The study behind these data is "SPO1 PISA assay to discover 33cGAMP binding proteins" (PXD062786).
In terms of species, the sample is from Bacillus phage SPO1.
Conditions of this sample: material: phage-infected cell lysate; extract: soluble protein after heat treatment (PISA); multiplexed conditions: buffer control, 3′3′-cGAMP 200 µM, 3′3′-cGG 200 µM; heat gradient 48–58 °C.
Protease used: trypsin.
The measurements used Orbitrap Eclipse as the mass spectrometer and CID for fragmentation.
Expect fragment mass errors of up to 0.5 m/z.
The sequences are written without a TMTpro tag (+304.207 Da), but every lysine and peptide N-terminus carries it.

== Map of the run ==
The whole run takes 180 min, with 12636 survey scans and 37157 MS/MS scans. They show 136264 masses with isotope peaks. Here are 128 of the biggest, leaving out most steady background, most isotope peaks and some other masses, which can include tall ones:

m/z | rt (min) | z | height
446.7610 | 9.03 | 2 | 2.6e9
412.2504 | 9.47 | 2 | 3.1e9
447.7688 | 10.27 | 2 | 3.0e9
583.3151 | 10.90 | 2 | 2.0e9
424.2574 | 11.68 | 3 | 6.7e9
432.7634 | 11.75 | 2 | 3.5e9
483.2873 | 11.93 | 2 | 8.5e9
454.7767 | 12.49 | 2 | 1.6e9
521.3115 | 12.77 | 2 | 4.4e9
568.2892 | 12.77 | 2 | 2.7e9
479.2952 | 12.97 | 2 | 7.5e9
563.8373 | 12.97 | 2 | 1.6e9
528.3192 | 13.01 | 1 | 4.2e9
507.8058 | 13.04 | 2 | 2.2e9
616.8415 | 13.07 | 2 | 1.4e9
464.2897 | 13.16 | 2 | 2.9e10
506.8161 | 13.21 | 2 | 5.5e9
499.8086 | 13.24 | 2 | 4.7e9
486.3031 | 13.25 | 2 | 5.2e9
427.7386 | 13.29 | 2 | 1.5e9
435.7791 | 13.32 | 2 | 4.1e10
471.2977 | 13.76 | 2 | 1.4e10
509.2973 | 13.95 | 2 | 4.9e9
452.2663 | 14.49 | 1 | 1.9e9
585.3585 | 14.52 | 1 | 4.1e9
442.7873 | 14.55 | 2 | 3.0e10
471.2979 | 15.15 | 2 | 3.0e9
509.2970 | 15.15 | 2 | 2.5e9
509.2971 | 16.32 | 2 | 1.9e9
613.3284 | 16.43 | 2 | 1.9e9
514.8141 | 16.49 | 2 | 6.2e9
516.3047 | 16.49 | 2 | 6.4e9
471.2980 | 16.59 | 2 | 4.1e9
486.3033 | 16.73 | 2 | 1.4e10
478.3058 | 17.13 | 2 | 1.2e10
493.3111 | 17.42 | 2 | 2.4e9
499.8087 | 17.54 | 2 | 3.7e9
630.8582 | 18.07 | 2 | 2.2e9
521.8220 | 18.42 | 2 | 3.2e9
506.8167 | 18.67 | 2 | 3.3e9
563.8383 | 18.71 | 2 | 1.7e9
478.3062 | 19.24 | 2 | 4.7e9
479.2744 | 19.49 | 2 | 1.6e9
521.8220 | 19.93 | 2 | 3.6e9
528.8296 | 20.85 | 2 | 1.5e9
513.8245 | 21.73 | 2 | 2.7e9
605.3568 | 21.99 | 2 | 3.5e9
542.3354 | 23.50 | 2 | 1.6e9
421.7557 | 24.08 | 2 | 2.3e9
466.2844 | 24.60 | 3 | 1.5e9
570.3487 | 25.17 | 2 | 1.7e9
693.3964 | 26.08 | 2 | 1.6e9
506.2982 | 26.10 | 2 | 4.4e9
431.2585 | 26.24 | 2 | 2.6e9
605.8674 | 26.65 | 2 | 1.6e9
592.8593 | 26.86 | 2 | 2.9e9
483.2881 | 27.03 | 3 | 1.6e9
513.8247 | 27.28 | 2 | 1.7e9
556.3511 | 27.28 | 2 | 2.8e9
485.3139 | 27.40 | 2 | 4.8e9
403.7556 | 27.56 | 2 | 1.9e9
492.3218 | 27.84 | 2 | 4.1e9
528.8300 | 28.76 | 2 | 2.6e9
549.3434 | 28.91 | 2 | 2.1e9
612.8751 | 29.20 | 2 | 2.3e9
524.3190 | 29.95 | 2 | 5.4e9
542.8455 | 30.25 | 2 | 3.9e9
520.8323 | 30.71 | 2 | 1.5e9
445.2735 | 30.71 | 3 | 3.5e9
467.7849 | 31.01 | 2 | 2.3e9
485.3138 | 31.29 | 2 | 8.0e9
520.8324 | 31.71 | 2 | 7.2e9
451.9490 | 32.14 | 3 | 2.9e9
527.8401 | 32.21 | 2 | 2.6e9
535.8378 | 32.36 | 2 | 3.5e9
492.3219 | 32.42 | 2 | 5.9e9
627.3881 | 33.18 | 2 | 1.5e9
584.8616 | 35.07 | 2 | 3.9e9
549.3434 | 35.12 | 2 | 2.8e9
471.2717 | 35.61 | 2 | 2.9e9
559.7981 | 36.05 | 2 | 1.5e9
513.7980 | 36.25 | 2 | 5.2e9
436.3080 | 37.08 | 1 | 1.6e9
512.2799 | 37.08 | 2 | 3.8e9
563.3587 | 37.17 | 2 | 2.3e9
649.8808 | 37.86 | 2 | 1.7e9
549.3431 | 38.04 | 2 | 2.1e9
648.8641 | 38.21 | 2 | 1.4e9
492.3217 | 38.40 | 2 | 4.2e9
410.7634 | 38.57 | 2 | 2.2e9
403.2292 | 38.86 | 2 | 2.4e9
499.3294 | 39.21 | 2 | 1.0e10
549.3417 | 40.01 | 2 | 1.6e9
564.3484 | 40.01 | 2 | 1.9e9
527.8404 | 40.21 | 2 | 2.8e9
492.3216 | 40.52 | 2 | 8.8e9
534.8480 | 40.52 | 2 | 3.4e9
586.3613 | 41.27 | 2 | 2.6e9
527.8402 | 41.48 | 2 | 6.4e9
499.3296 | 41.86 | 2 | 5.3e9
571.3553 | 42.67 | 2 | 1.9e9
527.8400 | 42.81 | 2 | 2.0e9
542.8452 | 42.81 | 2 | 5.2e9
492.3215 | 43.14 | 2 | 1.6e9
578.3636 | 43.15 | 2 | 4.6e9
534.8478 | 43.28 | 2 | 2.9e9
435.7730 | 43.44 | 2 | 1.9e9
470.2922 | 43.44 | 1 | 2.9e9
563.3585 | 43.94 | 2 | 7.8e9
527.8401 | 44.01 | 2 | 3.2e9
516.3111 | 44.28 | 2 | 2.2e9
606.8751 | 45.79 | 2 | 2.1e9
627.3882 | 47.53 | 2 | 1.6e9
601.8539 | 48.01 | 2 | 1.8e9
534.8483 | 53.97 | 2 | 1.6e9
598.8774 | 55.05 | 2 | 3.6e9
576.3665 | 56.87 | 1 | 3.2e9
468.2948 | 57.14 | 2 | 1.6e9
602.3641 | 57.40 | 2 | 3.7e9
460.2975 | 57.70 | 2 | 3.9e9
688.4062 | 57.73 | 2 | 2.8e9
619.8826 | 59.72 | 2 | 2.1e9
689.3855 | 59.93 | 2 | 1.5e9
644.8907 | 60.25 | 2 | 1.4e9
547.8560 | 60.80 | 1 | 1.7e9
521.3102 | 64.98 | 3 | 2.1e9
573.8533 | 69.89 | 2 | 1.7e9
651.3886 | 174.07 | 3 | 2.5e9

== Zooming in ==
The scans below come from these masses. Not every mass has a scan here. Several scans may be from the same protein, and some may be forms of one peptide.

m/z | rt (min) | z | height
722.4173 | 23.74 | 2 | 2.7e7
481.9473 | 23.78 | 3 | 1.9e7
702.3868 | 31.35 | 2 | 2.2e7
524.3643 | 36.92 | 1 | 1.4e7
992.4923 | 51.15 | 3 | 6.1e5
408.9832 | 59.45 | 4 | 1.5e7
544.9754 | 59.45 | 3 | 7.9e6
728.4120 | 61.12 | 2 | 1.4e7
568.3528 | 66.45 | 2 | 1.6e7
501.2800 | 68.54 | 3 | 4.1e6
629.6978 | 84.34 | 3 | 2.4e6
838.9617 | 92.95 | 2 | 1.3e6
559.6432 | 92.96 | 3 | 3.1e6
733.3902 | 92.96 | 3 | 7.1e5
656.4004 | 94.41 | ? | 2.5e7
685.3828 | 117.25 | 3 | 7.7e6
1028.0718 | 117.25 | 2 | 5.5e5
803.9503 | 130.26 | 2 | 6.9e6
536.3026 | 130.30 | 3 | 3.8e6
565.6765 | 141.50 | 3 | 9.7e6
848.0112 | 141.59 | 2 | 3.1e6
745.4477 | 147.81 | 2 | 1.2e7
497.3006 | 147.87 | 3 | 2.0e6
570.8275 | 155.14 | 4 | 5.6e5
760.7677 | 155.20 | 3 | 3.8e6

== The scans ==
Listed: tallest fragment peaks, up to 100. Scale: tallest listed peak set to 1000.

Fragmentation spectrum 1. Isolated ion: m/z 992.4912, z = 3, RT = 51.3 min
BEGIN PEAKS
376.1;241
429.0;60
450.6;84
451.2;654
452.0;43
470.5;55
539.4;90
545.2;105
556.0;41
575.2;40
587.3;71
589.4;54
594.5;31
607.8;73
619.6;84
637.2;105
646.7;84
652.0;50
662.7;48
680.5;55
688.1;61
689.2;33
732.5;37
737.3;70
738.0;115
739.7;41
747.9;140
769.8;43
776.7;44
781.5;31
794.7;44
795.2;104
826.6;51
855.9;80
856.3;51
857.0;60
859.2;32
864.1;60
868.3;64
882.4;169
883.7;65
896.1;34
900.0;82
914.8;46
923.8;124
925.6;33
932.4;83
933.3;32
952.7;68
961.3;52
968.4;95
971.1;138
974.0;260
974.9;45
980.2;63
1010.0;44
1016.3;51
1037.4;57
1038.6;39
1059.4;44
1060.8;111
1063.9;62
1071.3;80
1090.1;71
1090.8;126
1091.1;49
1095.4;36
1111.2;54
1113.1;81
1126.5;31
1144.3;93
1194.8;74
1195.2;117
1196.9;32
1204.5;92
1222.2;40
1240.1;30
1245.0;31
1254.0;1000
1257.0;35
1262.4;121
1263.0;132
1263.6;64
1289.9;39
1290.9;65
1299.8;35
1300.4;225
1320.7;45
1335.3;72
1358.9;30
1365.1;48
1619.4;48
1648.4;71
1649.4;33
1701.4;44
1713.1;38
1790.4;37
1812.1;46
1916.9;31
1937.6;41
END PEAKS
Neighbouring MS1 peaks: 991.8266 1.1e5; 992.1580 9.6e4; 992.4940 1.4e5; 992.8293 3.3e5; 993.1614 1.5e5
Candidate: APNTPASGANGDGSM[Oxidation]SQTQSGSTVK via the M+1 peak, 0.90
Peak assignments:
1254.0: b24-H2O++
451.2: y1+
974.0: b18-H2O++
376.1: b1+
1300.4: y24++
882.4: y6+
1263.0: b24++
1090.8: b20++
923.8: b17-H2O++ or b17-NH3++
795.2: y5+
1144.3: y21++
1204.5: b23-H2O++ or b23-NH3++
932.4: b17++
587.3: b3+
737.3: y11++
868.3: b16++
856.3: b6+
1016.3: y18++
1095.4: y20++

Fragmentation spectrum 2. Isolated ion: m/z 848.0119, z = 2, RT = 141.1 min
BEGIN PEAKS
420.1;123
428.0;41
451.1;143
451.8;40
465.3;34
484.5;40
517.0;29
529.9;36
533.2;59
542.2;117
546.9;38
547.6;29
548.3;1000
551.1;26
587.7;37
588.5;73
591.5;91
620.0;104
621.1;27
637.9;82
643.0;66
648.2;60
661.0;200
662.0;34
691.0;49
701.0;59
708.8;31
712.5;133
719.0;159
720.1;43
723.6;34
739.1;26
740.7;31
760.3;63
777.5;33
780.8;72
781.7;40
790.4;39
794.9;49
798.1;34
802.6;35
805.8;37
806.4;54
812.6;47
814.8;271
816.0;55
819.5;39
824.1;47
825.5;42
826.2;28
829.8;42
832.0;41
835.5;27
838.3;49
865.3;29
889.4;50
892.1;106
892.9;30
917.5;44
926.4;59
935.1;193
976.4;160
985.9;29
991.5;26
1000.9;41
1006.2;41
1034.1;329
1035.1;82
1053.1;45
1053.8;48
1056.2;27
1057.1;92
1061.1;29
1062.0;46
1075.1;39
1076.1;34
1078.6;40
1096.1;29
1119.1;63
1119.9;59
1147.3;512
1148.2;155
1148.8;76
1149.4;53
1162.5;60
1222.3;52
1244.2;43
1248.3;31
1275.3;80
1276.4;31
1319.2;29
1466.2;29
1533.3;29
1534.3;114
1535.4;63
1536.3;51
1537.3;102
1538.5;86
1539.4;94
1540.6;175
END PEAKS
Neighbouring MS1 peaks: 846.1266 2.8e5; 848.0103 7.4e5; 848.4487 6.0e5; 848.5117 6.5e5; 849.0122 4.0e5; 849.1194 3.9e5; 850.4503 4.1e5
Candidate: DISVSEVLPK, 0.99
Peak assignments:
548.3: y2+
1147.3: b8+
1034.1: b7+
661.0: y3+
935.1: b6+
976.4: y6+
719.0: b4+
1148.2: b8+ isotope
451.1: y1+
420.1: b1+
620.0: b3+
1035.1: b7+ isotope
637.9: y9++
760.3: y4+
1162.5: y8+
701.0: b4-H2O+
691.0: a4+
720.1: b4+ isotope
662.0: y3+ isotope
621.1: b3+ isotope

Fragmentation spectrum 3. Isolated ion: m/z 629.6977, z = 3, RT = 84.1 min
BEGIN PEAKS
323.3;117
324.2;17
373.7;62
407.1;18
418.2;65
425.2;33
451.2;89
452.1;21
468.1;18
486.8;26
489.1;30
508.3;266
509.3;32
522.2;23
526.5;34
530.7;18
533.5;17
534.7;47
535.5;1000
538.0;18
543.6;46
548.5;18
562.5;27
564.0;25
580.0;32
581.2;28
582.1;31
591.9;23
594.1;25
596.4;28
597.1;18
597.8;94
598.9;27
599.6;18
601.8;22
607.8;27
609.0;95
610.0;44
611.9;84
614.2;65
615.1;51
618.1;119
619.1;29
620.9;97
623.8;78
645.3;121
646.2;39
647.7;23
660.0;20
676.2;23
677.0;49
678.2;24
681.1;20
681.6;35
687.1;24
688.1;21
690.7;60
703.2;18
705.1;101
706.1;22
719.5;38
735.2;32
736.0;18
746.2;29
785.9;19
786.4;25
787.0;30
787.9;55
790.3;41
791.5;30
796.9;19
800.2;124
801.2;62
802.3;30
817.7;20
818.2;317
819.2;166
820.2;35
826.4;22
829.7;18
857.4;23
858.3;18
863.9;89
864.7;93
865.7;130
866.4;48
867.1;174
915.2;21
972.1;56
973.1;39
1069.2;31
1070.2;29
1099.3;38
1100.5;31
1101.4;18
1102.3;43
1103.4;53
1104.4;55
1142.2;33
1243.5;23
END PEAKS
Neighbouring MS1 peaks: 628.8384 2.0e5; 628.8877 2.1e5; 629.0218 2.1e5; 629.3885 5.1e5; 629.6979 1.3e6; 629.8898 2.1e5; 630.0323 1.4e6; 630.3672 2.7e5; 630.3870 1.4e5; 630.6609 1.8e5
Candidate: IAESLPPETHGK, 0.99
Peak assignments:
535.5: y7++
818.2: b5+
508.3: y2+
819.2: b5+ isotope
800.2: b5-H2O+
645.3: y3+
618.1: b3+
323.3: y3++
705.1: b4+
451.2: y1+
418.2: b1+
801.2: b5-H2O+ isotope
646.2: y3+ isotope
735.2: y11++
509.3: y2+ isotope
489.1: b2+
746.2: y4+
619.1: b3+ isotope
706.1: b4+ isotope
915.2: b6+
452.1: y1+ isotope

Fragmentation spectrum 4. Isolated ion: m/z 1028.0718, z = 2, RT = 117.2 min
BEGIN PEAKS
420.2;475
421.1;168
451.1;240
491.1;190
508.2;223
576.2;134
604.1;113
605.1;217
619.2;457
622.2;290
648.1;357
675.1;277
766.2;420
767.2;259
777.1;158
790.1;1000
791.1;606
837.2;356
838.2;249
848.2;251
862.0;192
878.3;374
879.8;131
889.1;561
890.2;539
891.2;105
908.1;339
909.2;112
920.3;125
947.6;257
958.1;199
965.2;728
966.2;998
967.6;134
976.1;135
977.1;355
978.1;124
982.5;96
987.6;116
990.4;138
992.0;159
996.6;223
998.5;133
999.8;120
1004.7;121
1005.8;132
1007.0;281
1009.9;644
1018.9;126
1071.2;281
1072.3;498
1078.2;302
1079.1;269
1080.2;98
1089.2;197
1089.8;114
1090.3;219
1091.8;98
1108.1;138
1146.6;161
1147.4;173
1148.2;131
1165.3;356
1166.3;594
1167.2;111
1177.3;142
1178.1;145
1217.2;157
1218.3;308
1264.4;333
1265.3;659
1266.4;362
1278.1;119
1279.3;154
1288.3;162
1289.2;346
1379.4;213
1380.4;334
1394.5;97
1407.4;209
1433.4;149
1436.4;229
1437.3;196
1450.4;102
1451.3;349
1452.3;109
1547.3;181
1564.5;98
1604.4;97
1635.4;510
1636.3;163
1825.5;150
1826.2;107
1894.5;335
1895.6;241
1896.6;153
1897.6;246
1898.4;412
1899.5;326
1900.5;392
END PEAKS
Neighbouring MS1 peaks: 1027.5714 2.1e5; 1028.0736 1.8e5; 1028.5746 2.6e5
Candidate: DALADVSIGAAGSNGK via the M+1 peak, 0.99
Peak assignments:
790.1: b5+
965.2: y8+
791.1: b5+ isotope
889.1: b6+
420.2: b1+
766.2: y5+
837.2: y6+
1165.3: y10+
908.1: y7+
1264.4: y11+
1078.2: y9+
622.2: y3+
1071.2: b8-H2O+
675.1: b4+
767.2: y5+ isotope
451.1: y1+
508.2: y2+
605.1: y3-NH3+
1379.4: y12+
958.1: b7-H2O+
1089.2: b8+
491.1: b2+ or y2-NH3+
1147.4: y10-H2O+
421.1: b1+ isotope
1288.3: b11+
1433.4: y13-NH3+
976.1: b7+
576.2: a3+
604.1: b3+ or y3-H2O+
909.2: y7+ isotope
1450.4: y13+

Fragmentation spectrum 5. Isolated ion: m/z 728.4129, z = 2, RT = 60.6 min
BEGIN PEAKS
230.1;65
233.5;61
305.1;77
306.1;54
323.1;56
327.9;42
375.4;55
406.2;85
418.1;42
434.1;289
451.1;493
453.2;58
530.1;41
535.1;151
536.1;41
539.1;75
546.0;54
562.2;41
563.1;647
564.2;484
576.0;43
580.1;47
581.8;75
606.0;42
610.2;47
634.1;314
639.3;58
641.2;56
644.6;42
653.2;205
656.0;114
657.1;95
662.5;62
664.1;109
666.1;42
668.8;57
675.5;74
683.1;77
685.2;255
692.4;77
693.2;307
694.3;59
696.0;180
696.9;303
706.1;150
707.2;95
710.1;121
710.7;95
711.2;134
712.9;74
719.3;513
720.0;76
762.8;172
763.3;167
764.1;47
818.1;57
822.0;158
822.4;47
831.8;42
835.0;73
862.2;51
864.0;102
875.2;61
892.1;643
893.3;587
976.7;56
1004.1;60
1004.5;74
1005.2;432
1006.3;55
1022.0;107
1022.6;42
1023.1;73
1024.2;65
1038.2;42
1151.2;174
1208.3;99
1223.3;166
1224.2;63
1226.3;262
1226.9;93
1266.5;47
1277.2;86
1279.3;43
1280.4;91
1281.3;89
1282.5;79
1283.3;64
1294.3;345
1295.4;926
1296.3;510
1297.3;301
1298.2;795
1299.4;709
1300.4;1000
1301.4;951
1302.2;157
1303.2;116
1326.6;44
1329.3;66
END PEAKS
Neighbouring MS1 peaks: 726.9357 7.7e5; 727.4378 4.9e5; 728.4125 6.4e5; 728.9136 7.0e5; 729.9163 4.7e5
Candidate: EEAEELK, 0.95
Peak assignments:
563.1: b2+
893.3: y5+
719.3: precursor-H2O++
451.1: y1+
564.2: y2+
1005.2: b6+
634.1: b3+
693.2: y3+
434.1: b1+ or y1-NH3+
763.3: b4+
535.1: a2+
406.2: a1+
694.3: y3+ isotope
1006.3: b6+ isotope
822.4: y4+

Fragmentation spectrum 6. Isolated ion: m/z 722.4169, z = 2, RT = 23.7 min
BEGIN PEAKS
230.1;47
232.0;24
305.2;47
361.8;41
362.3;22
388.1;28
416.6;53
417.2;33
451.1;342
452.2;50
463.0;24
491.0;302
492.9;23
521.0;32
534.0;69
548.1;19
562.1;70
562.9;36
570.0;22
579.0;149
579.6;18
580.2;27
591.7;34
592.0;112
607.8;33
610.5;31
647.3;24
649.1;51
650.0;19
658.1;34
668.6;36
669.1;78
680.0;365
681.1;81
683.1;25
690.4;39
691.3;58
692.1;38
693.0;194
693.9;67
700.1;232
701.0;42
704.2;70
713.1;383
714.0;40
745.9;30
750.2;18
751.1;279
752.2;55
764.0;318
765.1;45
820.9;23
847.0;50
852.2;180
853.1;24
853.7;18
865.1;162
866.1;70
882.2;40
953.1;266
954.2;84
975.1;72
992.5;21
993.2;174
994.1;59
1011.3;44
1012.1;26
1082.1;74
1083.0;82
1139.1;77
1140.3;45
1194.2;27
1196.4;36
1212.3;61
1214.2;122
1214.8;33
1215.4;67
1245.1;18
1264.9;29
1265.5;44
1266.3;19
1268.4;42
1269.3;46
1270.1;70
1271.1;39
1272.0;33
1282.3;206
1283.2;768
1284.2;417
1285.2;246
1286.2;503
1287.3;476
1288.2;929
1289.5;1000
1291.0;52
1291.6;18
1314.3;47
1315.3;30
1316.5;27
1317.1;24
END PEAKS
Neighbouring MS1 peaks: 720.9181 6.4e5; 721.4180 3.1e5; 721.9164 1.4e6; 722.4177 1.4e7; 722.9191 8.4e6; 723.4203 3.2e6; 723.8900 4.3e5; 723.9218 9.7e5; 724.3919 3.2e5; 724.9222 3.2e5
Candidate: GETTATQK, 0.99
Peak assignments:
713.1: precursor-H2O++
680.0: y3+
451.1: y1+
764.0: b5+
491.0: b2+
751.1: y4+
953.1: y6+
693.0: b4+
852.2: y5+
993.2: b7+
865.1: b6+
579.0: y2+
592.0: b3+
954.2: y6+ isotope
681.1: y3+ isotope
975.1: b7-H2O+
866.1: b6+ isotope
562.1: y2-NH3+
693.9: b4+ isotope
994.1: b7+ isotope
752.2: y4+ isotope
452.2: y1+ isotope
765.1: b5+ isotope
361.8: b1+
853.1: y5+ isotope
463.0: a2+

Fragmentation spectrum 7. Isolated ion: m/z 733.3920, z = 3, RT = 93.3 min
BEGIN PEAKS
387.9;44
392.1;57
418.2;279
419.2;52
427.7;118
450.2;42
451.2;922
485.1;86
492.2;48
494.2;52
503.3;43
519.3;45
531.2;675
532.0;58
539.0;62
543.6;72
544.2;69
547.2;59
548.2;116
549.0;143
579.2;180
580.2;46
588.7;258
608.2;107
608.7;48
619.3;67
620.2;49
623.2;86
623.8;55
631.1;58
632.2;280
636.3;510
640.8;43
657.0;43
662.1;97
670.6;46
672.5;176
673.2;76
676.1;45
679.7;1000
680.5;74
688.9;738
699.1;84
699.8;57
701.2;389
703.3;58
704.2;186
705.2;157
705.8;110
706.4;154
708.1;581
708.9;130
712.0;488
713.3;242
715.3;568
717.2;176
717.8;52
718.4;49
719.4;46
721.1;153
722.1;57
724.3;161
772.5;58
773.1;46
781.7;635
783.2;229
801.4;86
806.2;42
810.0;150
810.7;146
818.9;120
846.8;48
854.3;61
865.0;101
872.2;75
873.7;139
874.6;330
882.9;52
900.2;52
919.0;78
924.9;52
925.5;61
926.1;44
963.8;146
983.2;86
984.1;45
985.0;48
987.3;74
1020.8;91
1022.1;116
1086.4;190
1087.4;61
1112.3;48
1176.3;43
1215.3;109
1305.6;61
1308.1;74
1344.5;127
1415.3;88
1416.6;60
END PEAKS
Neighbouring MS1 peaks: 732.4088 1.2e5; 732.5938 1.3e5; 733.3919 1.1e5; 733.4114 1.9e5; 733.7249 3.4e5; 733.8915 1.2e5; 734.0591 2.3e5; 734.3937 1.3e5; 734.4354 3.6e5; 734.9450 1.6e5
Candidate: unknown

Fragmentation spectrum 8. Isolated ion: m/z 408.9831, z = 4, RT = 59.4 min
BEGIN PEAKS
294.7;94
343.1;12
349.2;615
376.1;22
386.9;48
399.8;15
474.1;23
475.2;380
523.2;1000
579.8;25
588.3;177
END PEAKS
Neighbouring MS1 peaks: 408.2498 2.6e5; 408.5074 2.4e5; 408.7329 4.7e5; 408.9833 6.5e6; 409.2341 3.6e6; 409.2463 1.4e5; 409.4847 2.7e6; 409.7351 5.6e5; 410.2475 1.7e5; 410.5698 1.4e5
Candidate: AVLPEALHHGER, 0.90
Peak assignments:
523.2: y9++
349.2: y9+++
475.2: b2+
588.3: b3+
294.7: b3++
386.9: y10+++
579.8: y10++
376.1: b1+

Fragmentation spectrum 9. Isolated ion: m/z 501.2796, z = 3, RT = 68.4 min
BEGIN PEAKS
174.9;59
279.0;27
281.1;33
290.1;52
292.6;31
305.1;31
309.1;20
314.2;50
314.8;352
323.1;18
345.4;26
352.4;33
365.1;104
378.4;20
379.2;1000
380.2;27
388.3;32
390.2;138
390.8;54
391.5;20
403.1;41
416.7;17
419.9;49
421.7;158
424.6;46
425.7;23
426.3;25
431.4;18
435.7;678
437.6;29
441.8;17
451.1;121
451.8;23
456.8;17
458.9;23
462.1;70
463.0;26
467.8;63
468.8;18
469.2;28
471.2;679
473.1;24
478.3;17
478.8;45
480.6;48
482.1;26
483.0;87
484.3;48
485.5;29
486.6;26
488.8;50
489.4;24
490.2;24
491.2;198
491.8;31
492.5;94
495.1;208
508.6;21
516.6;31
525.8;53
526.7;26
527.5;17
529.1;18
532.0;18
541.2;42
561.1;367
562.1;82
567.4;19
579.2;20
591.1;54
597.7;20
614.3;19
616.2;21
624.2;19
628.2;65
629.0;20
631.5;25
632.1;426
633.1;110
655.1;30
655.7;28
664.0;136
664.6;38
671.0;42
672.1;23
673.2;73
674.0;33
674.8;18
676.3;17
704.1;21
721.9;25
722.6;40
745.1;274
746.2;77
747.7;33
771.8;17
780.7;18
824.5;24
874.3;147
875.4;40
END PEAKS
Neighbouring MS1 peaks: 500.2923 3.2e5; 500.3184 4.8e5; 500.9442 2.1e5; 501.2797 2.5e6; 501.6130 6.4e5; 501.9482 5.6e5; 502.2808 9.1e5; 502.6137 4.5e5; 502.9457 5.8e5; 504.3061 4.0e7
Candidate: SVHELAGTLDR, 0.98
Peak assignments:
379.2: b4++
471.2: b6++
435.7: b5++
632.1: y6+
561.1: y5+
314.8: b3++
745.1: y7+
495.1: precursor-H2O+++
491.2: b2+
874.3: y8+
664.0: b10++
633.1: y6+ isotope
562.1: y5+ isotope
746.2: y7+ isotope
628.2: b3+
174.9: y1+
290.1: y2+
403.1: y3+
875.4: y8+ isotope
437.6: y8++
473.1: b2-H2O+

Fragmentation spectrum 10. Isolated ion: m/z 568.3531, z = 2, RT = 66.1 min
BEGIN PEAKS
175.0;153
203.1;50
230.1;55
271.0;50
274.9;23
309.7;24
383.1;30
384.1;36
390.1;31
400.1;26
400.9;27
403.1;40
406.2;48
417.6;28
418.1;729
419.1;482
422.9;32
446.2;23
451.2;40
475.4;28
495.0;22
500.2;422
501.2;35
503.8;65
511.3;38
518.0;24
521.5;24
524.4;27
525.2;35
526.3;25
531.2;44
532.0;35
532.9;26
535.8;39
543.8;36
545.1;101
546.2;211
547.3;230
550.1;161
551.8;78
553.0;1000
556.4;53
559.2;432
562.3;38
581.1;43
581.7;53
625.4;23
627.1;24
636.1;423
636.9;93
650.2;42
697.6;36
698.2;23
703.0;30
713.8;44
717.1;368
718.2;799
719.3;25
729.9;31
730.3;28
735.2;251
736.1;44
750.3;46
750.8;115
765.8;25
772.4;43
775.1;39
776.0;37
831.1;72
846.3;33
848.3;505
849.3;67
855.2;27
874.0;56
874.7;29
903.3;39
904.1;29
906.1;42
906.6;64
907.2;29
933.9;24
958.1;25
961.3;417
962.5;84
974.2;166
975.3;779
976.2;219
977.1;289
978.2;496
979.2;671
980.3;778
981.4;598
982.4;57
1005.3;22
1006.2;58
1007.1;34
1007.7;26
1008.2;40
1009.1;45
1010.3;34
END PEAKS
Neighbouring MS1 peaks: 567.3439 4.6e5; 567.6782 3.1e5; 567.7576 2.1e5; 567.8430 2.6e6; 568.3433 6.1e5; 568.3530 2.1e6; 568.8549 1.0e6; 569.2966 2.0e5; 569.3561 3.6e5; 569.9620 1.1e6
Candidate: TTEVIIR, 0.80
Peak assignments:
848.3: b5+
559.2: precursor-H2O++
636.1: b3+
500.2: y4+
961.3: b6+
735.2: b4+
175.0: y1+
849.3: b5+ isotope
406.2: b1+
736.1: b4+ isotope
384.1: y3-NH3+
501.2: y4+ isotope
383.1: y3-H2O+
730.3: y6+

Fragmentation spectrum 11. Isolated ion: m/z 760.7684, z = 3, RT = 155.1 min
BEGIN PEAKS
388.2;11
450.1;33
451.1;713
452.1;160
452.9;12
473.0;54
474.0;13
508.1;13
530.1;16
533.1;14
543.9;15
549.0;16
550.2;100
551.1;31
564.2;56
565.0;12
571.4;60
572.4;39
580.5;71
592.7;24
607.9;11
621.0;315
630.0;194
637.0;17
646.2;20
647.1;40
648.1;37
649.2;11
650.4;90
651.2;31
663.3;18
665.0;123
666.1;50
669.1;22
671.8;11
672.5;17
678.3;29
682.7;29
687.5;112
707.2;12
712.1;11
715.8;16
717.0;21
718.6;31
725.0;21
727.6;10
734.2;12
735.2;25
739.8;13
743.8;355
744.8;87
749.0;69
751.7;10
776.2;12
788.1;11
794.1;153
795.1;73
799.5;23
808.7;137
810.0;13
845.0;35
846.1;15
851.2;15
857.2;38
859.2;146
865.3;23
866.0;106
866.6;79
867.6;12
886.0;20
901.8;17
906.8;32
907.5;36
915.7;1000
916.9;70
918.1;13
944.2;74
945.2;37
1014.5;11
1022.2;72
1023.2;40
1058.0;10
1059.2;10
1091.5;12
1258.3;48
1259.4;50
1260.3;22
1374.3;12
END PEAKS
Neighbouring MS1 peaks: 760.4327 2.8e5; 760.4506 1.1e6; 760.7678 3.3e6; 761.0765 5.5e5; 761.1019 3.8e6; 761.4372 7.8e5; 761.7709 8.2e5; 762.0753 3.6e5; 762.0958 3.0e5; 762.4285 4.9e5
Candidate: VEIAQVNTVDIEDVK, 0.99
Peak assignments:
915.7: b14++
451.1: y1+
743.8: b11++
621.0: b9-H2O++
630.0: b9++
452.1: y1+ isotope
794.1: y4+
808.7: b12++ or y12-H2O++
665.0: y3+
687.5: b10++
866.0: b13++
550.2: y2+
944.2: b6+
795.1: y4+ isotope
1022.2: y6+
666.1: y3+ isotope
1258.3: b9+
1023.2: y6+ isotope
647.1: y3-H2O+
945.2: b6+ isotope
551.1: y2+ isotope
717.0: b4+
646.2: b3+

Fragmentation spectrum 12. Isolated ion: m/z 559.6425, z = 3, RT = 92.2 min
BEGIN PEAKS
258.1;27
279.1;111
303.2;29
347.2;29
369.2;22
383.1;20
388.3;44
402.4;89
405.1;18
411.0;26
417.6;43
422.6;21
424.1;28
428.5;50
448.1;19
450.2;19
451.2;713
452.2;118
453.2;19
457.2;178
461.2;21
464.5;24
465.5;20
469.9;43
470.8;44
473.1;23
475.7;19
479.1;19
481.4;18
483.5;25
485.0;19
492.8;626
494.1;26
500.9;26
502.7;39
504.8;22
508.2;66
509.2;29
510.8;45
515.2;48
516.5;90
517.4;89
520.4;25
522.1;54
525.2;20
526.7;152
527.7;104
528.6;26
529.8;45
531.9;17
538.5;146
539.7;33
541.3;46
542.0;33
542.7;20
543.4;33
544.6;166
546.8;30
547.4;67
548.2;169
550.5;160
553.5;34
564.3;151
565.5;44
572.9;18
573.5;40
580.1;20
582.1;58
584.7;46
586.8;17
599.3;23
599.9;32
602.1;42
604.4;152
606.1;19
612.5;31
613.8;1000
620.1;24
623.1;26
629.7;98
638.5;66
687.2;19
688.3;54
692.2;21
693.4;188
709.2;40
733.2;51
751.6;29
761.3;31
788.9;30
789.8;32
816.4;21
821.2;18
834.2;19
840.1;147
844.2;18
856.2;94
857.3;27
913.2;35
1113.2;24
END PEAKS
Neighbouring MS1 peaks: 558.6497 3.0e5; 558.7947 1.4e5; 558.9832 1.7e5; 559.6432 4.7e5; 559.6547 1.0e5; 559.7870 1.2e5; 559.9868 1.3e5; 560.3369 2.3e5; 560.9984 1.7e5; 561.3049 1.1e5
Candidate: GFEAM[Oxidation]GAEIK, 0.99
Peak assignments:
613.8: b9++
451.2: y1+
492.8: b7++
693.4: y3+
457.2: b6++
548.2: b8-H2O++
564.3: y2+
452.2: y1+ isotope
856.2: b5+
402.4: y5-H2O++
709.2: b4+
913.2: b6+
857.3: b5+ isotope

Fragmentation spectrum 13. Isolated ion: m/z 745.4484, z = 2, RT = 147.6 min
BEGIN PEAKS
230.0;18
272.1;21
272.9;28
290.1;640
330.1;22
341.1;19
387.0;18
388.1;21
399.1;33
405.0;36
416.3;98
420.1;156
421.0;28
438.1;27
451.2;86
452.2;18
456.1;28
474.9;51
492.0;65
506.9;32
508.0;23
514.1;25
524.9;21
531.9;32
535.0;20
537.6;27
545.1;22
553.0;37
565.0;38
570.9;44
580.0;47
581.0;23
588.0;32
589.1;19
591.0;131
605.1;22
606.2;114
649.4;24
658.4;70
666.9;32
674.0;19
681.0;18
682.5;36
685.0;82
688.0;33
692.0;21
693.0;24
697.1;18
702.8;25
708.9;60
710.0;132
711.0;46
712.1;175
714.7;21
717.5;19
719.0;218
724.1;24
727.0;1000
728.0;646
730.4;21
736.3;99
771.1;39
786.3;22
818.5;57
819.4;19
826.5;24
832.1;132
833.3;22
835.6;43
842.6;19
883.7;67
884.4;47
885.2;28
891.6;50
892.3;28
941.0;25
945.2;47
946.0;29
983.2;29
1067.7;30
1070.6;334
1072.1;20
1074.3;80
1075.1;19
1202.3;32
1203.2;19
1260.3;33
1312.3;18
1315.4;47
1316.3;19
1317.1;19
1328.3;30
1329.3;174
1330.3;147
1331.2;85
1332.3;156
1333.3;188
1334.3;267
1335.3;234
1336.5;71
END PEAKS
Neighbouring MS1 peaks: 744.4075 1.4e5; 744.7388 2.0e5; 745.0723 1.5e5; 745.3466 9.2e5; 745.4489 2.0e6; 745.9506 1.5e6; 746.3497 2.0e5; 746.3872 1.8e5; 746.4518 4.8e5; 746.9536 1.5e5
Candidate: DSVILLEQIR, 0.99
Peak assignments:
1070.6: y9+
719.0: b4+
420.1: b1+
832.1: b5+
606.2: b3+
736.3: precursor-H2O++
416.3: y3+
884.4: y7+
399.1: y3-NH3+
588.0: b3-H2O+
421.0: b1+ isotope
885.2: y7+ isotope
833.3: b5+ isotope
545.1: y4+

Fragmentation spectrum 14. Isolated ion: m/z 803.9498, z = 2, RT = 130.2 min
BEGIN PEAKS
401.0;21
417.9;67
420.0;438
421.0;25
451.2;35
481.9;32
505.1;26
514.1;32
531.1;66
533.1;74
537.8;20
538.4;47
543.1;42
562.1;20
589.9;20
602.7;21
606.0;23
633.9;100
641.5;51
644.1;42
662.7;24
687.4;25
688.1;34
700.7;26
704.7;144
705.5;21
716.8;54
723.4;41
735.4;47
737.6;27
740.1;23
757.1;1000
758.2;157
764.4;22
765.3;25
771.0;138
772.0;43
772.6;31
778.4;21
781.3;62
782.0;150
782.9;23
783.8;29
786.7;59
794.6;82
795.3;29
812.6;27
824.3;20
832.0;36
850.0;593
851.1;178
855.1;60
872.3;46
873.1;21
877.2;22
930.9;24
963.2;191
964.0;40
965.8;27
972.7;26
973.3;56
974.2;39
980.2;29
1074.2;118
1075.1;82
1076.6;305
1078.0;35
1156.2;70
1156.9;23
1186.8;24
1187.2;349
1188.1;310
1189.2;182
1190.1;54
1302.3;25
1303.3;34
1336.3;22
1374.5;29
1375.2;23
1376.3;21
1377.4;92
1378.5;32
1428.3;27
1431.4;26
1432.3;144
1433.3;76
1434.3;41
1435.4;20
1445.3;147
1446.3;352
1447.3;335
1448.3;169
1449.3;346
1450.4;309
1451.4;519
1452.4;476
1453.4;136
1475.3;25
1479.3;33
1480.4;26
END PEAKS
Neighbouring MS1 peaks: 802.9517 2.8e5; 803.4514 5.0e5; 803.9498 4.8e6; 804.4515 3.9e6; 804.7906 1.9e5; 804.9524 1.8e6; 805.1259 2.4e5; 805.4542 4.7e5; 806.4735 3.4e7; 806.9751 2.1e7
Candidate: DLTTDLIINER, 0.99
Peak assignments:
757.1: y6+
850.0: b5+
420.0: b1+
1187.2: y10+
1188.1: y10+ isotope
963.2: b6+
851.1: b5+ isotope
758.2: y6+ isotope
1432.3: b10+
1074.2: y9+
633.9: b3+
794.6: precursor-H2O++
1075.1: y9+ isotope
1433.3: b10+ isotope
533.1: b2+
417.9: y3+
531.1: y4+
855.1: y7-NH3+
973.3: y8+
644.1: y5+
964.0: b6+ isotope
974.2: y8+ isotope
832.0: b5-H2O+
1303.3: b9+
505.1: a2+
421.0: b1+ isotope
740.1: y6-NH3+
606.0: a3+

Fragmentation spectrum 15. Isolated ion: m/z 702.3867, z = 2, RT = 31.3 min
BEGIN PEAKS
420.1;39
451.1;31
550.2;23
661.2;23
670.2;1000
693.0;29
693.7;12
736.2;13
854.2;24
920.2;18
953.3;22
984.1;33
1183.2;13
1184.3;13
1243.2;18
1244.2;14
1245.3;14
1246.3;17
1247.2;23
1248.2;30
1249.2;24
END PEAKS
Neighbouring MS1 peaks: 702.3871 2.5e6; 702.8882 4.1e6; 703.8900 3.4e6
Candidate: DTM[Oxidation]GEVK, 0.90
Peak assignments:
420.1: b1+
451.1: y1+
854.2: b5+
661.2: y3-H2O+
550.2: y2+
953.3: b6+

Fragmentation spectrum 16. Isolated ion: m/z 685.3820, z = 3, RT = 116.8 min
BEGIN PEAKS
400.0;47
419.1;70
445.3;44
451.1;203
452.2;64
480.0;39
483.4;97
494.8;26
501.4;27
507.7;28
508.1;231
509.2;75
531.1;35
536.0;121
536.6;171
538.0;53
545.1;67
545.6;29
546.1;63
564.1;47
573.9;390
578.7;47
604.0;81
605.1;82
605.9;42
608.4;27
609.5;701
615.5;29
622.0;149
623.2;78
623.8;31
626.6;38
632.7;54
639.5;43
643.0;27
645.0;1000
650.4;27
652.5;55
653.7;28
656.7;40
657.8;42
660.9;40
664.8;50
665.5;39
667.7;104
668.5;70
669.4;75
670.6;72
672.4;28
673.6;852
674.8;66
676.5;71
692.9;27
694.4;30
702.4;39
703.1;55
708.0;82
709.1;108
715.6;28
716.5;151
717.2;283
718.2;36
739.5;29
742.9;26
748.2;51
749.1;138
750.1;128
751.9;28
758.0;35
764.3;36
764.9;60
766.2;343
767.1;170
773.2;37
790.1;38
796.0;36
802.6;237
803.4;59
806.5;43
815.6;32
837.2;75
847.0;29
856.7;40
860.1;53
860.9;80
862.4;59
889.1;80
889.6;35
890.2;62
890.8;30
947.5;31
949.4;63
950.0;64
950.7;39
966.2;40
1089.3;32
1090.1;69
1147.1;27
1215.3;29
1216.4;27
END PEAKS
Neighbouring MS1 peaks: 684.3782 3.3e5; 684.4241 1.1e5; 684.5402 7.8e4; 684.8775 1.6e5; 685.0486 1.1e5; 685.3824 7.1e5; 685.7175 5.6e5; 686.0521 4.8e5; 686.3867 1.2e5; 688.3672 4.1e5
Candidate: DALADVSIGAAGSNGK, 0.99
Peak assignments:
645.0: b11++
673.6: b12++
609.5: b10++
573.9: b9++
766.2: y5+
802.6: b15++
508.1: y2+
451.1: y1+
767.1: y5+ isotope
716.5: b13++ or y13-H2O++
622.0: y3+
749.1: y5-NH3+
536.0: b8-H2O++
709.1: y4+
483.4: y8++
605.1: y3-NH3+
604.0: b3+
623.2: y3+ isotope
837.2: y6+
509.2: y2+ isotope
452.2: y1+ isotope
748.2: y5-H2O+
605.9: y3-NH3+ isotope
790.1: b5+
1089.3: b8+

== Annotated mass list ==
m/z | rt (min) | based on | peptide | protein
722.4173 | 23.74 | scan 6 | GETTATQK | Gp27.8 (B6V2I7)
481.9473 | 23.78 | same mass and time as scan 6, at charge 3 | GETTATQK | Gp27.8 (B6V2I7)
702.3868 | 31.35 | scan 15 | DTM[Oxidation]GEVK | -
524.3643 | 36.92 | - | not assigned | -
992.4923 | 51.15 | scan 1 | APNTPASGANGDGSM[Oxidation]SQTQSGSTVK via the M+1 peak | Protease 1 (P15636) of Achromobacter lyticus, a contaminant
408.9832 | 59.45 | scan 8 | AVLPEALHHGER | -
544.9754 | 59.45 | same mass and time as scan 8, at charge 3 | AVLPEALHHGER | -
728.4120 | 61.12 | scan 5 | EEAEELK | -
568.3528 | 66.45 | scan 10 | TTEVIIR (uncertain) | -
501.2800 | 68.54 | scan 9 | SVHELAGTLDR | -
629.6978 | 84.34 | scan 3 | IAESLPPETHGK | -
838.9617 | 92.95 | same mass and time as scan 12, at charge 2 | GFEAM[Oxidation]GAEIK | -
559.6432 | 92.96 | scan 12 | GFEAM[Oxidation]GAEIK | -
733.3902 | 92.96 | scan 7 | not assigned | -
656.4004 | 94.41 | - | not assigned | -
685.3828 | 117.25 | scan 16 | DALADVSIGAAGSNGK | -
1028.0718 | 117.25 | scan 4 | DALADVSIGAAGSNGK via the M+1 peak | -
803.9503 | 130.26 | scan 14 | DLTTDLIINER | -
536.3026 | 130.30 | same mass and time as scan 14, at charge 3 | DLTTDLIINER | -
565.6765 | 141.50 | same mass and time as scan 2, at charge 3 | DISVSEVLPK | Gp27.8 (B6V2I7)
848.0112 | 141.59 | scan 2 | DISVSEVLPK | Gp27.8 (B6V2I7)
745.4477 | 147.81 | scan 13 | DSVILLEQIR | -
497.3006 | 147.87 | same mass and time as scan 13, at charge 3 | DSVILLEQIR | -
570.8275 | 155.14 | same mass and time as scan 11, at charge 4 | VEIAQVNTVDIEDVK | -
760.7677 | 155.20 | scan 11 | VEIAQVNTVDIEDVK | -

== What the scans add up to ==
- Scans 2 and 6: 2 peptides of Gp27.8 (27.8, B6V2I7). These scans cover residues 66-75 and 79-86 of its 141 residues.